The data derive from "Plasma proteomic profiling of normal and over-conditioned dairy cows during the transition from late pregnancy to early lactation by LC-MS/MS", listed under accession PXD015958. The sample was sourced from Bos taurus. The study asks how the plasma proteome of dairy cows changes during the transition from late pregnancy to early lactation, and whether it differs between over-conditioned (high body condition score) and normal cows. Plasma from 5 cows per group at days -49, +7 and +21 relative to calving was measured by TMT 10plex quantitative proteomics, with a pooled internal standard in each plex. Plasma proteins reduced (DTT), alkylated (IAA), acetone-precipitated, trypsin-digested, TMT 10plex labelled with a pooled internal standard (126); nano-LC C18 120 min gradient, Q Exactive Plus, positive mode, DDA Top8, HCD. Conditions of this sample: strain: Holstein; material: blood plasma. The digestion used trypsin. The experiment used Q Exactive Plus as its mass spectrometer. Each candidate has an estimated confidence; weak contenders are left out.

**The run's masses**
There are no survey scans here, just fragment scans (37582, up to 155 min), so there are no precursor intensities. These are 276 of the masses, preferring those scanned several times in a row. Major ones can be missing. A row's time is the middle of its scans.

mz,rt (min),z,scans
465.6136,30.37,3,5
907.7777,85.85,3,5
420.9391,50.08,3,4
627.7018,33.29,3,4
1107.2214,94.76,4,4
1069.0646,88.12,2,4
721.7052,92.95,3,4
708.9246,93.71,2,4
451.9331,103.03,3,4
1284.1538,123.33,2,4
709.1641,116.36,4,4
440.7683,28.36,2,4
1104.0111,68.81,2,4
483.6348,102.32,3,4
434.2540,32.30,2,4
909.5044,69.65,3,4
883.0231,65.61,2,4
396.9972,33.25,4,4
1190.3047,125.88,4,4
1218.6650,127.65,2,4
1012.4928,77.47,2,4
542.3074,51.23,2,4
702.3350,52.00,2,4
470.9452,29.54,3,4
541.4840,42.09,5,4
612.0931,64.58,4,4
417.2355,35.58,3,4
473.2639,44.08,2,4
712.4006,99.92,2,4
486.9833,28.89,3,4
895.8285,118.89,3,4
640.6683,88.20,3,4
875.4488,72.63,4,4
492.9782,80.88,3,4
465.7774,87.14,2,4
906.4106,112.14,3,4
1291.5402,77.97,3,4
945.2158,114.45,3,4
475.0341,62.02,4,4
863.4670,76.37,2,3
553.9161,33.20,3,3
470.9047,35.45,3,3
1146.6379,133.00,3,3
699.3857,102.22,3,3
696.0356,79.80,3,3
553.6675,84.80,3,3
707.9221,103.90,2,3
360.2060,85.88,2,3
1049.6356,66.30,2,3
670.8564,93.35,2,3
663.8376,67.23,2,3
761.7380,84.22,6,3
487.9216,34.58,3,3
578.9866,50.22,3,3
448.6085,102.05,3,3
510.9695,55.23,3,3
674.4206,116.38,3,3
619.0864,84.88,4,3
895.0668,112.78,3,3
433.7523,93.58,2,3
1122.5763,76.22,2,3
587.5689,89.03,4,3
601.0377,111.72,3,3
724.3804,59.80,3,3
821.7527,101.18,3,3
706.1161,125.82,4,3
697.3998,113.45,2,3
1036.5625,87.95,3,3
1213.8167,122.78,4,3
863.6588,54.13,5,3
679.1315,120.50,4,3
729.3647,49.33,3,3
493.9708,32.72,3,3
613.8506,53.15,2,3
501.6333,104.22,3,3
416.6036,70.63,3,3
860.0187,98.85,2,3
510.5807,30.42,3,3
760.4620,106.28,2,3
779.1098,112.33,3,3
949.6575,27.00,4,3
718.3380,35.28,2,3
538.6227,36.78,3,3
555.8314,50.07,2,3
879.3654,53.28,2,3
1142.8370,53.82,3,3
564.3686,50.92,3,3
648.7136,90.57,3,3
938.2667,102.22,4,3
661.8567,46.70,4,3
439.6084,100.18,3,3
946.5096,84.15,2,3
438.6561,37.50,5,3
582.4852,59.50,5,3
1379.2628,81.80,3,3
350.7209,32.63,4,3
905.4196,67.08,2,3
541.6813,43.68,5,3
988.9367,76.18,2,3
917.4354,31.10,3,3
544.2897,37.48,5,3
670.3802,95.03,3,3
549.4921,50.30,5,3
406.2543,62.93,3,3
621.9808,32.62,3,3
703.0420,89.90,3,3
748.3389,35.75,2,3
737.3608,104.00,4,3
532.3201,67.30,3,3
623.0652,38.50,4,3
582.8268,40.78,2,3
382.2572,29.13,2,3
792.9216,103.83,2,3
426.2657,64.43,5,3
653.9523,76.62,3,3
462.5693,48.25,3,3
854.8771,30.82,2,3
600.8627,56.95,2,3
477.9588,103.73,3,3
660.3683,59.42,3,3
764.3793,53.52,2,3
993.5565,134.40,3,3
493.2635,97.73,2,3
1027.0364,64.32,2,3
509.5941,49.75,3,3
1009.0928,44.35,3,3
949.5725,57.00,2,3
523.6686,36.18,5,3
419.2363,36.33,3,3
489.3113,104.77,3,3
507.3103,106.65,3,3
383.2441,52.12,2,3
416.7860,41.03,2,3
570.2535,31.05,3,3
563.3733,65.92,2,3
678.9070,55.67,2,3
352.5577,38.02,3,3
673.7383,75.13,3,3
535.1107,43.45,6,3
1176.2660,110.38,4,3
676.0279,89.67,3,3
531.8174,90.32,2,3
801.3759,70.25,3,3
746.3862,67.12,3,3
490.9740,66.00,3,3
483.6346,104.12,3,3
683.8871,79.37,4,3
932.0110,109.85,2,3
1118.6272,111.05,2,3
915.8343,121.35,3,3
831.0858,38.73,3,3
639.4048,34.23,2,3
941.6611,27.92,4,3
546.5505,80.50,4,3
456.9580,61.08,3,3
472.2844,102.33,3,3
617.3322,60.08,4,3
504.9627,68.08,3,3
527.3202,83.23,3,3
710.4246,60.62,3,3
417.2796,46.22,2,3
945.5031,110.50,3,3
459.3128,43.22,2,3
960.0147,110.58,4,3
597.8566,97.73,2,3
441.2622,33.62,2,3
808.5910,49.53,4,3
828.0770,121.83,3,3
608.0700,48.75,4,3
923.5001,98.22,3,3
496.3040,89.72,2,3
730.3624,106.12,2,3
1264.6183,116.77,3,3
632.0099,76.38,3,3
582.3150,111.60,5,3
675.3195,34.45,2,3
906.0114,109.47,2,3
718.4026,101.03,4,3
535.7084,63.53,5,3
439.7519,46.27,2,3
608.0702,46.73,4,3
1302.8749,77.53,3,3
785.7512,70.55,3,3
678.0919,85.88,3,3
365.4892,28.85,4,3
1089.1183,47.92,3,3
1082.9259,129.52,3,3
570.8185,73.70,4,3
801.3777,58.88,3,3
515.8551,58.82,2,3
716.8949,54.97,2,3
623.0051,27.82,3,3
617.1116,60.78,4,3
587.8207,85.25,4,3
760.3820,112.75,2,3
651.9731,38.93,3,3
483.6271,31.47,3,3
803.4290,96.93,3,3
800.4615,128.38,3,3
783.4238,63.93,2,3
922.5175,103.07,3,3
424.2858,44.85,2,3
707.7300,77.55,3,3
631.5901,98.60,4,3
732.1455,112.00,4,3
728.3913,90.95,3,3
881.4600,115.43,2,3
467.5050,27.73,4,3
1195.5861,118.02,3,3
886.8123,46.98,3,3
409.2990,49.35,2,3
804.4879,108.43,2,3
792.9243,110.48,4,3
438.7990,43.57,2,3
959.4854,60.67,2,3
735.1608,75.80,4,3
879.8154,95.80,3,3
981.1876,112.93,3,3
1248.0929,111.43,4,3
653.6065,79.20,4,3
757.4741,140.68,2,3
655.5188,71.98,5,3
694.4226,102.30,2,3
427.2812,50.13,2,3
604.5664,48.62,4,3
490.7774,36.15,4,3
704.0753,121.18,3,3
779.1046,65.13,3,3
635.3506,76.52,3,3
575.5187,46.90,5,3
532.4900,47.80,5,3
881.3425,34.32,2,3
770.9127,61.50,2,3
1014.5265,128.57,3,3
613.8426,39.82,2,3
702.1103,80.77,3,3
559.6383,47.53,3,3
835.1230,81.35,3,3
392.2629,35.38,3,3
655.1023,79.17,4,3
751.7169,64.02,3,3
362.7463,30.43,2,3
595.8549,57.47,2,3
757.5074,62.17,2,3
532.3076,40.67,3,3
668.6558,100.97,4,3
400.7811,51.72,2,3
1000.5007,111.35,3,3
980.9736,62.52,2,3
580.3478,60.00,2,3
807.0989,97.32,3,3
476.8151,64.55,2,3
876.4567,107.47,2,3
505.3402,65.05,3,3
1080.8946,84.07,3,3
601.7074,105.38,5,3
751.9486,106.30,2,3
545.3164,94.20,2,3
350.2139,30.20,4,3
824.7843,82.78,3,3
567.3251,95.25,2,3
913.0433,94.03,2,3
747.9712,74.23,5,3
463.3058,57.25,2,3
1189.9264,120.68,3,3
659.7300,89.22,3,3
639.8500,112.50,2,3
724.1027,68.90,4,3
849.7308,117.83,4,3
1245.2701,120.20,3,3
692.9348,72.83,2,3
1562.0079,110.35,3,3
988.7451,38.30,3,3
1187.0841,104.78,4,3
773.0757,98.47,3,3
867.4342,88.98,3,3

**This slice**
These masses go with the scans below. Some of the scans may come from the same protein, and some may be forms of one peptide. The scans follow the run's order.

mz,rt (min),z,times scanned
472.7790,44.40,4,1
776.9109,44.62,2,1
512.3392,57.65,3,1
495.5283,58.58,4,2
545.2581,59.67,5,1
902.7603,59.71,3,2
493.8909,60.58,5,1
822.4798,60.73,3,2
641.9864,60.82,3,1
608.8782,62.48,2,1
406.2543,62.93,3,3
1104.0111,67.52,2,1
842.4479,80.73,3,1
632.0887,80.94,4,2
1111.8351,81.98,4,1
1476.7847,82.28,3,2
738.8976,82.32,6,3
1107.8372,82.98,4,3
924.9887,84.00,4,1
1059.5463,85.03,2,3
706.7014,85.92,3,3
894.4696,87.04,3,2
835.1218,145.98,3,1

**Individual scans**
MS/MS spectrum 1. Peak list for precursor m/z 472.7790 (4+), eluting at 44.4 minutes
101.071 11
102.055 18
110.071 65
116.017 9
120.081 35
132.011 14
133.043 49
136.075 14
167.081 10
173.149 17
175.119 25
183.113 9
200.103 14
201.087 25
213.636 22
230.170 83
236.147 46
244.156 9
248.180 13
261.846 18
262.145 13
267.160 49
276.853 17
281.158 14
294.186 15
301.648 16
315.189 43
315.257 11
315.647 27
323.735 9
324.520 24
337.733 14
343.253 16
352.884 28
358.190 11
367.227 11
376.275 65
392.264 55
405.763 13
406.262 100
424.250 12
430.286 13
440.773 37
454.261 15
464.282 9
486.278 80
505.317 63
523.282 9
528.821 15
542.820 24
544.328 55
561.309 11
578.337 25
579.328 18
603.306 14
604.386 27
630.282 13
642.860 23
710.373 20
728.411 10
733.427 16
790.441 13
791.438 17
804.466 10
Assignment: (+229.16)-K(+229.16)SHC(+57.02)IAEVEK(+229.16)
Assignment confidence: near certain
Source protein: Albumin (ALB, P02769)
Fragment assignments: 102.055: Imm-E, 110.071: Imm-H, 133.043: Imm-C(cam), 230.170: cleaved tag, 244.156: y2-H2O 2+, 294.186: y3-NH3 2+, 324.520: b4 3+, 337.733: b2 2+, 376.275: y1, 406.262: b3 2+, 486.278: b4 2+, 505.317: y2, 542.820: b5 2+, 578.337: b6 2+, 604.386: y3, 642.860: b7 2+, 733.427: y4, 804.466: y5

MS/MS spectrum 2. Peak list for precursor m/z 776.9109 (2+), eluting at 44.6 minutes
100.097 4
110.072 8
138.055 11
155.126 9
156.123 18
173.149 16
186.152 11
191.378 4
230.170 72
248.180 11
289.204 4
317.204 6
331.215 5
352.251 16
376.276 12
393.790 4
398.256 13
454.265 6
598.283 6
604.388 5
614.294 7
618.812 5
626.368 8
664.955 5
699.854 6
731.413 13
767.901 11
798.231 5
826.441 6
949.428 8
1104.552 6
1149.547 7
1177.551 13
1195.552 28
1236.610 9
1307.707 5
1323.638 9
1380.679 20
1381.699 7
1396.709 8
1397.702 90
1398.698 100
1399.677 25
Assignment: (+229.16)-SHC(+57.02)IAEVEK(+229.16) with a sodium ion in place of a proton (+21.982 Da); the site is not settled
Assignment confidence: likely
Source protein: Albumin (ALB, P02769), if the peptide is right
Fragment assignments: 110.072: Imm-H, 230.170: cleaved tag, 289.204: a1, 317.204: b1, 376.276: y1, 454.265: b2, 604.388: y3, 614.294: b3, 618.812: y8 2+, 767.901: prec-H2O 2+, 826.441: y5, 949.428: b6, 1177.551: b8, 1236.610: y8

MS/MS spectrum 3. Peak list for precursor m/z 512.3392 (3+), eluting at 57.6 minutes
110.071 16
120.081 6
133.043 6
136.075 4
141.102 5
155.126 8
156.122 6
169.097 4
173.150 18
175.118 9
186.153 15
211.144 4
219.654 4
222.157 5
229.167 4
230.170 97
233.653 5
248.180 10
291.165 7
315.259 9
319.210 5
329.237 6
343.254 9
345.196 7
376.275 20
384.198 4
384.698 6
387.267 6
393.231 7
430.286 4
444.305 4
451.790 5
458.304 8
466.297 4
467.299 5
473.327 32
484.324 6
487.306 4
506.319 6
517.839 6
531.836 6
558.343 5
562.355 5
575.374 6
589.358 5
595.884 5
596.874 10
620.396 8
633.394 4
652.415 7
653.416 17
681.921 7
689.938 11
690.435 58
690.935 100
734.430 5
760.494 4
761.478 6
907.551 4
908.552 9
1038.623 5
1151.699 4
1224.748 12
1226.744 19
Assignment: (+229.16)-LSQK(+229.16)FPK(+229.16)
Assignment confidence: very likely
Source protein: Albumin (ALB, P02769) (or a close relative)
Fragment assignments: 120.081: Imm-F, 230.170: cleaved tag, 315.259: a1, 343.254: b1, 376.275: y1, 430.286: b2, 458.304: b4 2+, 473.327: y2, 531.836: b5 2+, 558.343: b3, 596.874: y6 2+, 620.396: y3

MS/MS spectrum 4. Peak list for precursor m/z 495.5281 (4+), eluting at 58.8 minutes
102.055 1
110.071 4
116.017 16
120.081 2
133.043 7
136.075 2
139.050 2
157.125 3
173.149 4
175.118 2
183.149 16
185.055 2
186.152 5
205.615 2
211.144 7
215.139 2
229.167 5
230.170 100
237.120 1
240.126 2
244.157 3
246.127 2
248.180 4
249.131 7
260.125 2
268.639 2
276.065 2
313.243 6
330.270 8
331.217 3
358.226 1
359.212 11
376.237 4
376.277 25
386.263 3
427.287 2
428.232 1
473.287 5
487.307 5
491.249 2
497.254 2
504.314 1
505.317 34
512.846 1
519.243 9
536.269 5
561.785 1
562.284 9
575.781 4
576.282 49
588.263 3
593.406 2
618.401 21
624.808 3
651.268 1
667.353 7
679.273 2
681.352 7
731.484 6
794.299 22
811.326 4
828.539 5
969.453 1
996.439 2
Assignment: (+229.16)-EC(+57.02)C(+57.02)DK(+229.16)PLLEK(+229.16)
Assignment confidence: near certain
Source protein: Albumin (ALB, P02769)
Fragment assignments: 102.055: Imm-E, 133.043: Imm-C(cam), 183.149: internal PL-CO, 211.144: internal PL, 230.170: cleaved tag, 244.157: y2-H2O 2+, 276.065: internal C(+57.02)D, 331.217: a1, 359.212: b1, 376.277: y1, 487.307: y2-H2O, 491.249: a2, 505.317: y2, 519.243: b2, 576.282: b5 2+, 593.406: y6 2+, 618.401: y3, 624.808: b6 2+, 679.273: b3, 681.352: b7 2+, 731.484: y4, 794.299: b4, 828.539: y5

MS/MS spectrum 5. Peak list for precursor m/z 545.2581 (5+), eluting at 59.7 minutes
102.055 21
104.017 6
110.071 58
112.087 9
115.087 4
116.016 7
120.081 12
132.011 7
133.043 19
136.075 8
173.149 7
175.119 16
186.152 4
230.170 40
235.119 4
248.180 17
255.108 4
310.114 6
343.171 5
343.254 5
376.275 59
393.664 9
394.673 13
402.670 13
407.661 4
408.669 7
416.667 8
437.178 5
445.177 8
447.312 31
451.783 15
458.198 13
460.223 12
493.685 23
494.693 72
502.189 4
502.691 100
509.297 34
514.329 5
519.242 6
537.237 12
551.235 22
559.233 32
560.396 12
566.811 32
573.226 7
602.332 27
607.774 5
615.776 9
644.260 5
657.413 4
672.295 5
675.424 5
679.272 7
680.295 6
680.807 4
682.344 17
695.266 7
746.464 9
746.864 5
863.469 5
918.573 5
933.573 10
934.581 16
Assignment: (+229.16)-EC(+57.02)C(+57.02)H(+15.99)GDLLEC(+57.02)ADDRADLAK(+229.16)
Assignment confidence: likely
Source protein: Albumin (ALB, P02769), if the peptide is right
Fragment assignments: 102.055: Imm-E, 110.071: Imm-H, 112.087: Imm-R-NH3, 133.043: Imm-C(cam), 230.170: cleaved tag, 343.171: internal DRA, 376.275: y1, 407.661: b4-H2O 2+, 416.667: b4 2+, 445.177: b5 2+, 447.312: y2, 451.783: y6 2+, 458.198: internal ADDR, 493.685: b6-H2O 2+, 502.691: b6 2+, 509.297: y7 2+, 519.242: b2, 559.233: b7 2+, 560.396: y3, 566.811: y8 2+, 602.332: y9 2+, 615.776: b8 2+, 657.413: y4-H2O, 675.424: y4, 679.272: b3, 680.295: b9 2+, 682.344: y10 2+, 746.464: y5, 746.864: y11 2+

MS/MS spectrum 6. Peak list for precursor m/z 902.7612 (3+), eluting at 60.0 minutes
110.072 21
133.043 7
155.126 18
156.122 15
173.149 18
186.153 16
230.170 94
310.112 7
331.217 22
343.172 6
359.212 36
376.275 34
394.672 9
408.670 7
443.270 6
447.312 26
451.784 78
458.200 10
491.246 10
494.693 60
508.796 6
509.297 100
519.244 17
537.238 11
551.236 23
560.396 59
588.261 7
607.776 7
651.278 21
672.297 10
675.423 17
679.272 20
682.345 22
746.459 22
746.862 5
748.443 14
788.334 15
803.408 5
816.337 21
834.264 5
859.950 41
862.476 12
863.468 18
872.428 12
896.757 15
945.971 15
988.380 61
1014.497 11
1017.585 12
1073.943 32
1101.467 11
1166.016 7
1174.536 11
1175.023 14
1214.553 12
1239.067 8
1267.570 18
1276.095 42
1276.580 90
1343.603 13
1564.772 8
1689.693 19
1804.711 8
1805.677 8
Assignment: (+229.16)-EC(+57.02)C(+57.02)HGDLLEC(+57.02)ADDRADLAK(+229.16)
Assignment confidence: near certain
Source protein: Albumin (ALB, P02769)
Fragment assignments: 110.072: Imm-H, 133.043: Imm-C(cam), 230.170: cleaved tag, 310.112: internal HGD, 331.217: a1, 343.172: internal DRA, 359.212: b1, 376.275: y1, 408.670: b4 2+, 443.270: y6-NH3 2+, 447.312: y2, 451.784: y6 2+, 458.200: internal ADDR, 491.246: a2, 494.693: b6 2+, 509.297: y7 2+, 519.244: b2, 551.236: b7 2+, 560.396: y3, 607.776: b8 2+, 651.278: a3, 672.297: b9 2+, 675.423: y4, 679.272: b3, 682.345: y10 2+, 746.459: y5, 746.862: y11 2+, 788.334: a4, 803.408: y12 2+, 816.337: b4, 859.950: y13 2+, 896.757: prec-H2O 3+, 945.971: y15 2+, 988.380: b6, 1014.497: y16 2+, 1017.585: y7, 1073.943: b16 2+, 1101.467: b7, 1174.536: y18 2+, 1214.553: b8, 1343.603: b9, 1689.693: b12, 1804.711: b13

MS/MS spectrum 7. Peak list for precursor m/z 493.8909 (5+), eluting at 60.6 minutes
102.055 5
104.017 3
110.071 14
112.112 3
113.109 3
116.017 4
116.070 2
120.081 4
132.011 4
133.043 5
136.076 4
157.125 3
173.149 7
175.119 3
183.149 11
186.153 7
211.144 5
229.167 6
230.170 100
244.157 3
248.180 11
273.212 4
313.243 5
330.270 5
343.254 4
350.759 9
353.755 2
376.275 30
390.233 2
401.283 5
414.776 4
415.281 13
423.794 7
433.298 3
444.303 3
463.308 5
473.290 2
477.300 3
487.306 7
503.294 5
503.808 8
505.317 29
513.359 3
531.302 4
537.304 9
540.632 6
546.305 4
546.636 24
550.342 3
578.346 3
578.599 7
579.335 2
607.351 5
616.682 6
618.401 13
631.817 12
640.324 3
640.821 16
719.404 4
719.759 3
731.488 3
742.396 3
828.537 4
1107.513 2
Assignment: unassigned

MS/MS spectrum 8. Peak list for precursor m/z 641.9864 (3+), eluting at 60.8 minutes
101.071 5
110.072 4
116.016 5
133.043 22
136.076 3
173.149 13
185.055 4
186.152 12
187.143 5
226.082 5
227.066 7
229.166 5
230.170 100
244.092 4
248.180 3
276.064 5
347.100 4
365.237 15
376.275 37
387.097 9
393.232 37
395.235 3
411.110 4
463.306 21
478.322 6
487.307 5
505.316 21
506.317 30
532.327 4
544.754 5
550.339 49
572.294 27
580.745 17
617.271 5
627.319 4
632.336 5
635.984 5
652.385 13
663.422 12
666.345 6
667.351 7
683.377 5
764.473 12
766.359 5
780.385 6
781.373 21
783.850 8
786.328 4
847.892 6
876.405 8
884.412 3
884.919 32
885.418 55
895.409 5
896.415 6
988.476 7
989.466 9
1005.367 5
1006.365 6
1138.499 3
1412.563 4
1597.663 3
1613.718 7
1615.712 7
Assignment: (+229.16)-YIC(+57.02)DNQDTISSK(+229.16) + a sodium ion in place of a proton (+21.982 Da) (site open)
Assignment confidence: very likely
Source protein: Albumin (ALB, P02769)
Fragment assignments: 101.071: Imm-Q, 133.043: Imm-C(cam), 136.076: Imm-Y, 230.170: cleaved tag, 365.237: a1, 376.275: y1, 393.232: b1, 463.306: y2, 478.322: a2, 506.317: b2, 532.327: y3-H2O, 550.339: y3, 572.294: y8 2+, 635.984: prec-H2O 3+, 663.422: y4, 666.345: b3, 764.473: y5, 766.359: y11 2+, 781.373: b4, 895.409: b5

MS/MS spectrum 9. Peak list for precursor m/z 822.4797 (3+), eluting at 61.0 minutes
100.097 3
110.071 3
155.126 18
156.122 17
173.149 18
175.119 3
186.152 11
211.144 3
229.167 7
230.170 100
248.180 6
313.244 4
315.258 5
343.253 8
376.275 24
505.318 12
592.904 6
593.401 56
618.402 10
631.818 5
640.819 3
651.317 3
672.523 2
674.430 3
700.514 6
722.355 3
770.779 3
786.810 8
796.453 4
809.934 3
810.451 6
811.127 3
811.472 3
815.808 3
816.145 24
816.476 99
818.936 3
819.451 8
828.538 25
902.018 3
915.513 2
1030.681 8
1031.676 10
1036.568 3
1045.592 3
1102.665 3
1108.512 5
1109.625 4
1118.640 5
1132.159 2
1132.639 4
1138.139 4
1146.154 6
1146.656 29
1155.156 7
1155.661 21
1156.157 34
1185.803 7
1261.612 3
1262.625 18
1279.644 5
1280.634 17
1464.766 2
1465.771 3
Assignment: no confident match

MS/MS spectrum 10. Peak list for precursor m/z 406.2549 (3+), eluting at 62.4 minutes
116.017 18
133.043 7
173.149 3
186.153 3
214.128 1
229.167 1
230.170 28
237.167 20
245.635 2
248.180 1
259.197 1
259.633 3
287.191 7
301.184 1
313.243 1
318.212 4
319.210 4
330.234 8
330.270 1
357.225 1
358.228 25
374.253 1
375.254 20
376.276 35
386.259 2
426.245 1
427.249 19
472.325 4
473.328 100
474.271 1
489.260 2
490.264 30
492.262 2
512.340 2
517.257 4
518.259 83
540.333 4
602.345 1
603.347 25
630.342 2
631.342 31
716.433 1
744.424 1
Assignment: (+229.16)-GAC(+57.02)LLPK(+229.16)
Assignment confidence: near certain
Source protein: Albumin (ALB, P02769)
Fragment assignments: 133.043: Imm-C(cam), 230.170: cleaved tag, 237.167: y2 2+, 259.197: a1, 287.191: b1, 330.234: a2, 358.228: b2, 376.276: y1, 473.328: y2, 490.264: a3, 518.259: b3, 603.347: a4, 631.342: b4, 716.433: a5, 744.424: b5

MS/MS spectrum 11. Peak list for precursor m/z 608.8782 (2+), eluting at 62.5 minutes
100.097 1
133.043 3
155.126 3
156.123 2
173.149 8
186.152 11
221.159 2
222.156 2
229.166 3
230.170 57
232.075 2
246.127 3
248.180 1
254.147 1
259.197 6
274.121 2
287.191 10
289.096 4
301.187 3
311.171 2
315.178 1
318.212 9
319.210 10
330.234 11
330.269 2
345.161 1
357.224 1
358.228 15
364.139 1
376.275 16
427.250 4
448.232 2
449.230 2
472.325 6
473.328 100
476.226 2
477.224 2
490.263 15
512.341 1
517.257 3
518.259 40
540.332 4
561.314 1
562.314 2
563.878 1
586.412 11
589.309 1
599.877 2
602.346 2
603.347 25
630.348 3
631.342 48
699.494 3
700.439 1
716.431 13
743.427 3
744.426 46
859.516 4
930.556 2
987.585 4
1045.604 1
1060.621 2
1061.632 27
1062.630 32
The same neutral mass as scan 10, at another charge and at about the same time. Recurring here: that scan's b1, b2, b3, b4, b5, y1 and y2.
Assignment: (+229.16)-GAC(+57.02)LLPK(+229.16)
Assignment confidence: near certain
Source protein: Albumin (ALB, P02769)
Fragment assignments: 133.043: Imm-C(cam), 230.170: cleaved tag, 232.075: internal AC(+57.02), 246.127: internal C(+57.02)L-CO, 259.197: a1, 274.121: internal C(+57.02)L, 287.191: b1, 330.234: a2, 345.161: internal AC(+57.02)L, 358.228: b2, 376.275: y1, 473.328: y2, 490.263: a3, 518.259: b3, 586.412: y3, 599.877: prec-H2O 2+, 603.347: a4, 631.342: b4, 699.494: y4, 716.431: a5, 744.426: b5, 930.556: y6

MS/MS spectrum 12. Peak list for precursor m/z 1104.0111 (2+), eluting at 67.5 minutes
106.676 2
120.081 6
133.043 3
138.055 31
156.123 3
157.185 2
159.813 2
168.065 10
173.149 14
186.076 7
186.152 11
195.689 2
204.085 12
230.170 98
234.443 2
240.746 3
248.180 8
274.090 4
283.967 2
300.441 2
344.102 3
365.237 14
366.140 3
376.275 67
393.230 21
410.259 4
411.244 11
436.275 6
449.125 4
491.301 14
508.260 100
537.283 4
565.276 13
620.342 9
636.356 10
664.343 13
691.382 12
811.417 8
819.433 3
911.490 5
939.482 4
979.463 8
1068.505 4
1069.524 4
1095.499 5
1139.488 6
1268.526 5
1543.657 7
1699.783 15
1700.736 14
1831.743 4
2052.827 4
Assignment: (+229.16)-YN(+0.98)GVFQEC(+57.02)C(+57.02)QAEDK(+229.16)
Assignment confidence: near certain
Source protein: Albumin (ALB, P02769)
Fragment assignments: 120.081: Imm-F, 133.043: Imm-C(cam), 230.170: cleaved tag, 365.237: a1, 376.275: y1, 393.230: b1, 449.125: internal C(+57.02)C(+57.02)Q, 491.301: y2, 508.260: b2, 537.283: a3, 565.276: b3, 620.342: y3, 636.356: a4, 664.343: b4, 691.382: y4, 811.417: b5, 819.433: y5, 939.482: b6, 979.463: y6, 1068.505: b7, 1095.499: prec-NH3 2+, 1139.488: y7, 1268.526: y8, 1543.657: y10, 1699.783: y12, 1831.743: b13

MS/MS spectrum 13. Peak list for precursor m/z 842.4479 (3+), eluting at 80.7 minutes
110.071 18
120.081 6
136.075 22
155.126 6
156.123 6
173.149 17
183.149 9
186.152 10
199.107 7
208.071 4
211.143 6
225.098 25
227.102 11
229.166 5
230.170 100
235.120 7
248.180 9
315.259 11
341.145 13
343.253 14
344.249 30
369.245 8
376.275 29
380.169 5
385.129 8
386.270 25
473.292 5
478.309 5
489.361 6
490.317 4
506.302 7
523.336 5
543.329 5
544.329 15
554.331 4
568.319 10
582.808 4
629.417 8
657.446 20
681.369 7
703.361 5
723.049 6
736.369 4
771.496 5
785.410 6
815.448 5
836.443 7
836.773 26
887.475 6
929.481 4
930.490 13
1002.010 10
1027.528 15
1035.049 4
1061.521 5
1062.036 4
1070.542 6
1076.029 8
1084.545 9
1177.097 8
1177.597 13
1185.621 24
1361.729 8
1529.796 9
Assignment: (+229.16)-RHPYFYAPELLYYANK(+229.16) + a sodium ion in place of a proton (+21.982 Da) (site open)
Assignment confidence: toss-up
Source protein: Albumin (ALB, P02769), if the peptide is right
Fragment assignments: 110.071: Imm-H, 120.081: Imm-F, 136.075: Imm-Y, 230.170: cleaved tag, 376.275: y1, 386.270: b1, 473.292: y2-NH3, 490.317: y2, 506.302: b2-NH3, 523.336: b2, 544.329: y3-NH3, 582.808: b7 2+, 681.369: y9 2+, 836.443: prec-H2O 3+, 836.773: prec-NH3 3+, 887.475: y5, 1002.010: y14 2+, 1061.521: y15-H2O 2+, 1062.036: y15-NH3 2+, 1070.542: y15 2+, 1361.729: y9

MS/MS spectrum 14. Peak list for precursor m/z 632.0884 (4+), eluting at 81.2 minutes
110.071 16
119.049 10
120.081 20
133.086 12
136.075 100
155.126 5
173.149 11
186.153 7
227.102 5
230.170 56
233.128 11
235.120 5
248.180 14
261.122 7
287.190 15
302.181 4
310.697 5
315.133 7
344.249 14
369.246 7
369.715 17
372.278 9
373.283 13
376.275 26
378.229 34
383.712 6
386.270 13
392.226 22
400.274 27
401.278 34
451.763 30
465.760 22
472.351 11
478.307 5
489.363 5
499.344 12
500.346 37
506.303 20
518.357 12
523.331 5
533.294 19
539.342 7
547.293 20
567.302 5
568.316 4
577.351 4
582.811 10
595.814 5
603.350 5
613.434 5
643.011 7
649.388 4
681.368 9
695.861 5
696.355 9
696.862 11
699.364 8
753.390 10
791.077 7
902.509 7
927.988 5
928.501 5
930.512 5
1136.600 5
Assignment: unidentified

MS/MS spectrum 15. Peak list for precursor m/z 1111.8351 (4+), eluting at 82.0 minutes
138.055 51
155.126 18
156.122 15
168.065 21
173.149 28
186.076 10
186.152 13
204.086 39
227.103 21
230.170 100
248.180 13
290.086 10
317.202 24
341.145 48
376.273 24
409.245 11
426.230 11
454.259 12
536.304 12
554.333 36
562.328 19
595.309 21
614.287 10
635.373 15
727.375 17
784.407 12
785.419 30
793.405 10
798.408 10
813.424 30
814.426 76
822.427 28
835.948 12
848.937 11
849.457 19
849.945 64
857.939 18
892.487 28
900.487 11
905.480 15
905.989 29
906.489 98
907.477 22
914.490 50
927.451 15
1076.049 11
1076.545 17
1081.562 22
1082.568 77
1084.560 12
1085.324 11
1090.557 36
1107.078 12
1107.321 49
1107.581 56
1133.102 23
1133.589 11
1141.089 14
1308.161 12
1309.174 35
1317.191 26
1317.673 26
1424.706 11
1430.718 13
Assignment: (+229.16)-SHC(+57.02)IAEVEK(+229.16)DAIP(+15.99)ENLPPLTADFAEDK(+229.16)DVC(+57.02)K(+229.16)
Assignment confidence: toss-up
Close rivals: (+229.16)-SHC(+57.02)IAEVEK(+229.16)DAIPENLP(+15.99)PLTADFAEDK(+229.16)DVC(+57.02)K(+229.16), long shot; (+229.16)-SHC(+57.02)IAEVEK(+229.16)DAIPENLPP(+15.99)LTADFAEDK(+229.16)DVC(+57.02)K(+229.16), long shot
Source protein: Albumin (ALB, P02769), if the peptide is right
Fragment assignments, assuming the first: 230.170: cleaved tag, 317.202: b1, 376.273: y1, 409.245: internal PPLT, 454.259: b2, 536.304: y2, 554.333: y5 2+, 595.309: internal PPLTAD, 614.287: b3, 635.373: y3, 727.375: b4, 785.419: y9 2+, 793.405: b17 3+, 798.408: b5, 814.426: b10 2+, 849.945: b11 2+, 906.489: b12 2+, 927.451: b6, 1076.049: b15-NH3 2+, 1076.545: b15-NH3 2+ isotope, 1082.568: y15 2+, 1084.560: b15 2+, 1107.321: prec-H2O 4+, 1107.581: prec-NH3 4+, 1141.089: b16 2+, 1308.161: y19-H2O 2+, 1317.191: y19 2+

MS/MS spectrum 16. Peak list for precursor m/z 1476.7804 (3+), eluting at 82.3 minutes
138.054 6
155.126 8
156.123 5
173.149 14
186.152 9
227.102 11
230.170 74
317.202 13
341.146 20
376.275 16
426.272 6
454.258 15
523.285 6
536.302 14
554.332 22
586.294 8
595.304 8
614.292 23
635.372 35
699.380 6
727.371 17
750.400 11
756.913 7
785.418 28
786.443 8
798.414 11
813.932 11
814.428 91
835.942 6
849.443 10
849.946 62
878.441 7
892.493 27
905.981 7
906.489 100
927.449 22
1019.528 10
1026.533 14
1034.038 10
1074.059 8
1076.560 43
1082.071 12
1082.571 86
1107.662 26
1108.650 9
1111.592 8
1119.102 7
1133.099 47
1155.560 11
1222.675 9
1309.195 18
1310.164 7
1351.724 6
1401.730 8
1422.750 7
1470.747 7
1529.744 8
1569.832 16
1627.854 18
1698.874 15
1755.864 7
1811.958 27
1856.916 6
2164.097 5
Assignment: (+229.16)-SHC(+57.02)IAEVEK(+229.16)DAIPENLPPLTADFAEDK(+229.16)DVC(+57.02)K(+229.16)
Assignment confidence: near certain
Source protein: Albumin (ALB, P02769)
Fragment assignments: 227.102: internal PE, 230.170: cleaved tag, 317.202: b1, 341.146: internal PEN, 376.275: y1, 426.272: a2, 454.258: b2, 536.302: y2, 554.332: y5 2+, 586.294: a3, 595.304: internal PPLTAD, 614.292: b3, 635.372: y3, 699.380: a4, 727.371: b4, 750.400: y4, 756.913: b9 2+, 785.418: y9 2+, 798.414: b5, 814.428: b10 2+, 849.946: b11 2+, 878.441: y11 2+, 906.489: b12 2+, 927.449: b6, 1019.528: b14 2+, 1026.533: b7, 1034.038: y14 2+, 1074.059: y15-NH3 2+, 1076.560: b15 2+, 1082.571: y15 2+, 1107.662: y5, 1133.099: b16 2+, 1155.560: b8, 1222.675: y6, 1309.195: y19 2+, 1351.724: y7, 1422.750: y8, 1470.747: prec-H2O 3+, 1569.832: y9, 1627.854: b10, 1698.874: b11, 1755.864: y11, 1811.958: b12, 1856.916: y12, 2164.097: y15

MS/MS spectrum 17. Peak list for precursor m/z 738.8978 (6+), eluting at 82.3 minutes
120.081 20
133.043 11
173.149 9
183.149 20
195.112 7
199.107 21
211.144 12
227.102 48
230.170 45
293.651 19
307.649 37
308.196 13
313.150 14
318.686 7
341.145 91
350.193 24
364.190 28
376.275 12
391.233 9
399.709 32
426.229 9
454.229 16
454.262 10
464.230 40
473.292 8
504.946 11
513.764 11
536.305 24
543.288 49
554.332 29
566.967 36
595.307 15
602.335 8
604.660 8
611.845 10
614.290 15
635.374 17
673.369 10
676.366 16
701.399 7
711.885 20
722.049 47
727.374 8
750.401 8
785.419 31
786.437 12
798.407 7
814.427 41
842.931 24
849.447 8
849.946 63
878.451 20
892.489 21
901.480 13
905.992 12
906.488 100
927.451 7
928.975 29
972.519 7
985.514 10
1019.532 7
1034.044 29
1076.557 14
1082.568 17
Same neutral mass as scan 16, at another charge and at about the same time. Recurring here: that scan's y2, y3, y4, y5 2+, y9 2+, y11 2+, y14 2+ and y15 2+.
Assignment: (+229.16)-SHC(+57.02)IAEVEK(+229.16)DAIPENLPPLTADFAEDK(+229.16)DVC(+57.02)K(+229.16)
Assignment confidence: very likely
Source protein: Albumin (ALB, P02769)
Fragment assignments: 120.081: Imm-F, 133.043: Imm-C(cam), 183.149: internal IP-CO, 195.112: internal PP, 199.107: internal PE-CO, 211.144: internal IP, 227.102: internal PE, 230.170: cleaved tag, 307.649: b3 2+, 308.196: internal LPP, 341.145: internal PEN, 364.190: b4 2+, 376.275: y1, 399.709: b5 2+, 454.229: internal IPEN, 454.262: b2, 464.230: b6 2+, 473.292: internal K(+229.16)D, 504.946: b9 3+, 513.764: b7 2+, 536.305: y2, 543.288: b10 3+, 554.332: y5 2+, 566.967: b11 3+, 595.307: internal PPLTAD, 602.335: internal EK(+229.16)D, 604.660: b12 3+, 611.845: y6 2+, 614.290: b3, 635.374: y3, 673.369: internal EK(+229.16)DA, 676.366: y7 2+, 701.399: internal VEK(+229.16)D, 711.885: y8 2+, 722.049: y15 3+, 727.374: b4, 750.401: y4, 785.419: y9 2+, 798.407: b5, 814.427: b10 2+, 842.931: y10 2+, 849.946: b11 2+, 878.451: y11 2+, 906.488: b12 2+, 927.451: b6, 928.975: y12 2+, 985.514: y13 2+, 1019.532: b14 2+, 1034.044: y14 2+, 1076.557: b15 2+, 1082.568: y15 2+

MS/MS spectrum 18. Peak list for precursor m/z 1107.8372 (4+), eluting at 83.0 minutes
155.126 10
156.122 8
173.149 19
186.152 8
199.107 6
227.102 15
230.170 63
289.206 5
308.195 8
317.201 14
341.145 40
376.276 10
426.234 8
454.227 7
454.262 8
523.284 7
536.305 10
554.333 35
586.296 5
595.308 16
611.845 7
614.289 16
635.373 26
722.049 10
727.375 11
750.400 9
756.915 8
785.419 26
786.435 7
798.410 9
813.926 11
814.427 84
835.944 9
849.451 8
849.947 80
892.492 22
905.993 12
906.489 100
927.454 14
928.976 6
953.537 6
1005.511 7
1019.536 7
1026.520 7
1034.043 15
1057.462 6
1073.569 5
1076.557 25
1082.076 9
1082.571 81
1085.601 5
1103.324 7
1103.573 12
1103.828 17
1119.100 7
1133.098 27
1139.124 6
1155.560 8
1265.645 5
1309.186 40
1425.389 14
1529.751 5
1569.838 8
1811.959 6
The same neutral mass as scan 16, at another charge. The peaks in common include scan 16's y3, y4, y5 2+, y9, y9 2+, y14 2+, y15 2+ and y19 2+.
Assignment: (+229.16)-SHC(+57.02)IAEVEK(+229.16)DAIPENLPPLTADFAEDK(+229.16)DVC(+57.02)K(+229.16)
Assignment confidence: near certain
Source protein: Albumin (ALB, P02769)
Fragment assignments: 199.107: internal PE-CO, 227.102: internal PE, 230.170: cleaved tag, 289.206: a1, 308.195: internal LPP, 317.201: b1, 341.145: internal PEN, 376.276: y1, 454.227: internal IPEN, 454.262: b2, 536.305: y2, 554.333: y5 2+, 586.296: a3, 595.308: internal PPLTAD, 611.845: y6 2+, 614.289: b3, 635.373: y3, 722.049: y15 3+, 727.375: b4, 750.400: y4, 756.915: b9 2+, 785.419: y9 2+, 798.410: b5, 814.427: b10 2+, 849.947: b11 2+, 906.489: b12 2+, 927.454: b6, 928.976: y12 2+, 1019.536: b14 2+, 1026.520: b7, 1034.043: y14 2+, 1073.569: y15-H2O 2+, 1076.557: b15 2+, 1082.571: y15 2+, 1103.324: prec-H2O 4+, 1103.573: prec-NH3 4+, 1103.828: prec-NH3 4+ isotope, 1133.098: b16 2+, 1155.560: b8, 1309.186: y19 2+, 1569.838: y9, 1811.959: b12

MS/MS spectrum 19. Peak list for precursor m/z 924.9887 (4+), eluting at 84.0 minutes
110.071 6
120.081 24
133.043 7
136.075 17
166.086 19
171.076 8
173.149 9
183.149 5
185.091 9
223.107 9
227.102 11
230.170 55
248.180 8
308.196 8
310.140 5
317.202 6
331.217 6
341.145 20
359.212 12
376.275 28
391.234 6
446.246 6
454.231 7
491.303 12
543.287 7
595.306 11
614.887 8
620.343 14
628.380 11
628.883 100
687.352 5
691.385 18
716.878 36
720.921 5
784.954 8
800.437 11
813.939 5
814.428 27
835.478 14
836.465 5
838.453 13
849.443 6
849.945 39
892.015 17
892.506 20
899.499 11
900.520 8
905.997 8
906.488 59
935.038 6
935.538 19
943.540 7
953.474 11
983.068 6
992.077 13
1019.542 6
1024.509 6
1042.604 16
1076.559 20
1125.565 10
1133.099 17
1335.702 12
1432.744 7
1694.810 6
Compared with scan 16, this peptide measures about 731.39 Da lighter. Recurring here: scan 16's b1, b10 2+, b11 2+, b12 2+, b14 2+, b15 2+, b16 2+ and y1. Shifted by that mass, divided by the ion's charge: scan 16's y7 to 620.343 (y3 here), y9 to 838.453 (y5 here), y15 2+ to 716.878 (y11 2+ here).
Assignment: (+229.16)-SHC(+57.02)IAEVEK(+229.16)DAIPENLPPLTADFAEDK(+229.16)
Assignment confidence: near certain
Source protein: Albumin (ALB, P02769)
Fragment assignments: 110.071: Imm-H, 120.081: Imm-F, 133.043: Imm-C(cam), 227.102: internal PE, 230.170: cleaved tag, 308.196: internal LPP, 317.202: b1, 341.145: internal PEN, 376.275: y1, 454.231: internal IPEN, 491.303: y2, 543.287: b10 3+, 595.306: internal PPLTAD, 620.343: y3, 691.385: y4, 716.878: y11 2+, 814.428: b10 2+, 838.453: y5, 849.945: b11 2+, 906.488: b12 2+, 953.474: y6, 1019.542: b14 2+, 1024.509: y7, 1076.559: b15 2+, 1125.565: y8, 1133.099: b16 2+, 1335.702: y10, 1432.744: y11

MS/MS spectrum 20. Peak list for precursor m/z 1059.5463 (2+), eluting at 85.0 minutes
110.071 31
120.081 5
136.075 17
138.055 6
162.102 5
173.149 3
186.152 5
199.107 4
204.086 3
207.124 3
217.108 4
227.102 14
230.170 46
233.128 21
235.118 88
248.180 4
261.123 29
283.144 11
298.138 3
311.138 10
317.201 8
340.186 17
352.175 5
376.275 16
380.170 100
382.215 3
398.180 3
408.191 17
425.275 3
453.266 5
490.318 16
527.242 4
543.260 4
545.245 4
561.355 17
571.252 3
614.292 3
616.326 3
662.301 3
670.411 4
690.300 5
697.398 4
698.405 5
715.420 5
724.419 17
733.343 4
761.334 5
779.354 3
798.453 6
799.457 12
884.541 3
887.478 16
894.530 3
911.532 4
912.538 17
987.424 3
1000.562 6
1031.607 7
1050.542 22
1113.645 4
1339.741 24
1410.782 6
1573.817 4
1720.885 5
Assignment: HPYFYAPELLYYANK(+229.16)
Assignment confidence: near certain
Source protein: Albumin (ALB, P02769)
Fragment assignments: 110.071: Imm-H, 120.081: Imm-F, 136.075: Imm-Y, 199.107: internal PE-CO, 207.124: a2, 217.108: b2-H2O, 227.102: internal PE, 230.170: cleaved tag, 233.128: internal PY-CO, 235.118: b2, 261.123: internal PY, 283.144: internal YF-CO, 298.138: internal APE, 311.138: internal YF, 340.186: internal PEL, 376.275: y1, 380.170: b3-H2O, 398.180: b3, 408.191: internal PYF, 453.266: internal PELL, 490.318: y2, 527.242: b4-H2O, 545.245: b4, 561.355: y3, 571.252: internal PYFY, 690.300: b5-H2O, 724.419: y4, 761.334: b6-H2O, 779.354: b6, 887.478: y5, 987.424: b8-H2O, 1000.562: y6, 1050.542: prec-H2O 2+, 1113.645: y7, 1339.741: y9, 1410.782: y10, 1720.885: y12

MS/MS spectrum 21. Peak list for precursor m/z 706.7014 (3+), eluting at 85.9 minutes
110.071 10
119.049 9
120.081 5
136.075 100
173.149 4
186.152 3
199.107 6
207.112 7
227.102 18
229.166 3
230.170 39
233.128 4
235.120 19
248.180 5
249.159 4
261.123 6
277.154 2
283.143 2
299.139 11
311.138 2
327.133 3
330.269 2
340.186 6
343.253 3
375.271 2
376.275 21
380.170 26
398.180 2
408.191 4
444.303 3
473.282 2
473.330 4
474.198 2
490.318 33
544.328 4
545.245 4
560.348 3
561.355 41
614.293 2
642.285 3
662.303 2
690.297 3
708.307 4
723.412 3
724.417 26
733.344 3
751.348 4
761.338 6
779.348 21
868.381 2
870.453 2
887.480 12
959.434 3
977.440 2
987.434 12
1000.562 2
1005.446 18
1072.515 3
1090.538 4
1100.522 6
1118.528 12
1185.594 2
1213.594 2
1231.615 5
Same neutral mass as scan 20, in a different charge state. The peaks in common include that scan's b4, b6, y1, y2, y3, y4, y5 and y6.
Assignment: HPYFYAPELLYYANK(+229.16)
Assignment confidence: near certain
Source protein: Albumin (ALB, P02769)
Fragment assignments: 110.071: Imm-H, 120.081: Imm-F, 136.075: Imm-Y, 199.107: internal PE-CO, 227.102: internal PE, 230.170: cleaved tag, 233.128: internal PY-CO, 235.120: b2, 249.159: internal LY-CO, 261.123: internal PY, 277.154: internal LY, 283.143: internal YF-CO, 299.139: internal YY-CO, 311.138: internal YF, 327.133: internal YY, 340.186: internal PEL, 376.275: y1, 380.170: b3-H2O, 398.180: b3, 408.191: internal PYF, 474.198: internal YFY, 490.318: y2, 544.328: y3-NH3, 545.245: b4, 561.355: y3, 690.297: b5-H2O, 708.307: b5, 724.417: y4, 761.338: b6-H2O, 779.348: b6, 870.453: y5-NH3, 887.480: y5, 987.434: b8-H2O, 1000.562: y6, 1005.446: b8, 1090.538: a9, 1100.522: b9-H2O, 1118.528: b9, 1213.594: b10-H2O, 1231.615: b10

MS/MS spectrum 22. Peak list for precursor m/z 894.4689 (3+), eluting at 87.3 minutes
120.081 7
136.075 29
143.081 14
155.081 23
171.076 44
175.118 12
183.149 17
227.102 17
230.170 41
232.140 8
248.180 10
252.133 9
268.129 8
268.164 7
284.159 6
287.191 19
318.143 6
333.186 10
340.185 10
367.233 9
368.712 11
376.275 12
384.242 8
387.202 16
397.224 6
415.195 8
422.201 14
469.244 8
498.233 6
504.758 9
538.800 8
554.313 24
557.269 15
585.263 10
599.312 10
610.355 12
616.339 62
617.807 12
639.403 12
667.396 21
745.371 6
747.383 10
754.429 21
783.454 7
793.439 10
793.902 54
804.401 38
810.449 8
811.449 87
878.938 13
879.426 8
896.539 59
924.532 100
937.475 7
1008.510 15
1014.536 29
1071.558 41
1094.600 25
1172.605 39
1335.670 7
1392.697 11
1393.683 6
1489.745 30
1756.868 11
Assignment: no peptide assigned

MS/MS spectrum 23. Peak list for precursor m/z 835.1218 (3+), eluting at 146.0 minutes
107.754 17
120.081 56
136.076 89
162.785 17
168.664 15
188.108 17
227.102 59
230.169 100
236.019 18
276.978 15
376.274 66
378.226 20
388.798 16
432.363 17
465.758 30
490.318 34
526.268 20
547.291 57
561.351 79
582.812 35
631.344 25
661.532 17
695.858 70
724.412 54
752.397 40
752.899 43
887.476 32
Compared with scan 21, the neutral mass is about 385.26 Da heavier. Shared peaks include scan 21's y1, y2, y3, y4 and y5.
Assignment: (+229.16)-RHPYFYAPELLYYANK(+229.16)
Assignment confidence: near certain
Source protein: Albumin (ALB, P02769)
Fragment assignments: 120.081: Imm-F, 136.076: Imm-Y, 227.102: internal PE, 230.169: cleaved tag, 376.274: y1, 465.758: b5 2+, 490.318: y2, 547.291: b6 2+, 561.351: y3, 582.812: b7 2+, 631.344: b8 2+, 695.858: b9 2+, 724.412: y4, 752.397: b10 2+, 752.899: b10 2+ isotope, 887.476: y5

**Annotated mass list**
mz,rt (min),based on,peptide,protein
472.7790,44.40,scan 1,(+229.16)-K(+229.16)SHC(+57.02)IAEVEK(+229.16),ALB
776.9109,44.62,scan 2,"(+229.16)-SHC(+57.02)IAEVEK(+229.16), carrying a sodium ion in place of a proton (+21.982 Da) at an undetermined site (uncertain)","ALB, if the peptide is right"
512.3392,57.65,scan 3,(+229.16)-LSQK(+229.16)FPK(+229.16),ALB (or a close relative)
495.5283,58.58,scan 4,(+229.16)-EC(+57.02)C(+57.02)DK(+229.16)PLLEK(+229.16),ALB
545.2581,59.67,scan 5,(+229.16)-EC(+57.02)C(+57.02)H(+15.99)GDLLEC(+57.02)ADDRADLAK(+229.16) (uncertain),"ALB, if the peptide is right"
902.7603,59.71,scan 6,(+229.16)-EC(+57.02)C(+57.02)HGDLLEC(+57.02)ADDRADLAK(+229.16),ALB
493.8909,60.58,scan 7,not assigned,-
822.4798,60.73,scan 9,not assigned,-
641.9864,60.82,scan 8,"(+229.16)-YIC(+57.02)DNQDTISSK(+229.16) and a sodium ion in place of a proton (+21.982 Da), position not fixed by the fragments",ALB
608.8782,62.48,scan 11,(+229.16)-GAC(+57.02)LLPK(+229.16),ALB
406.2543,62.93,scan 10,(+229.16)-GAC(+57.02)LLPK(+229.16),ALB
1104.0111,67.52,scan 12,(+229.16)-YN(+0.98)GVFQEC(+57.02)C(+57.02)QAEDK(+229.16),ALB
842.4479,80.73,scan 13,"(+229.16)-RHPYFYAPELLYYANK(+229.16) plus a sodium ion in place of a proton (+21.982 Da), site not determined (only a guess)","ALB, if the peptide is right"
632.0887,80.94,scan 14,not assigned,-
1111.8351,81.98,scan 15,(+229.16)-SHC(+57.02)IAEVEK(+229.16)DAIP(+15.99)ENLPPLTADFAEDK(+229.16)DVC(+57.02)K(+229.16) (only a guess),"ALB, if the peptide is right"
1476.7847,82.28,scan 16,(+229.16)-SHC(+57.02)IAEVEK(+229.16)DAIPENLPPLTADFAEDK(+229.16)DVC(+57.02)K(+229.16),ALB
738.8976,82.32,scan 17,(+229.16)-SHC(+57.02)IAEVEK(+229.16)DAIPENLPPLTADFAEDK(+229.16)DVC(+57.02)K(+229.16),ALB
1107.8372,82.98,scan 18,(+229.16)-SHC(+57.02)IAEVEK(+229.16)DAIPENLPPLTADFAEDK(+229.16)DVC(+57.02)K(+229.16),ALB
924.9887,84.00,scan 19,(+229.16)-SHC(+57.02)IAEVEK(+229.16)DAIPENLPPLTADFAEDK(+229.16),ALB
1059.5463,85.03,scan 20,HPYFYAPELLYYANK(+229.16),ALB
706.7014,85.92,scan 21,HPYFYAPELLYYANK(+229.16),ALB
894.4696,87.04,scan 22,not assigned,-
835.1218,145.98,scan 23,(+229.16)-RHPYFYAPELLYYANK(+229.16),ALB

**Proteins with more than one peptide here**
- Scans 1, 3, 4, 6, 8, 10, 11, 12, 16, 17, 18, 19, 20, 21 and 23: 11 peptides of Albumin (ALB, P02769). These scans cover residues 168-204, 242-248, 267-297 and 300-340 of its 607 residues. 1 of the peptides could also come from a close relative. Scans 2, 5, 13 and 15 may belong here too.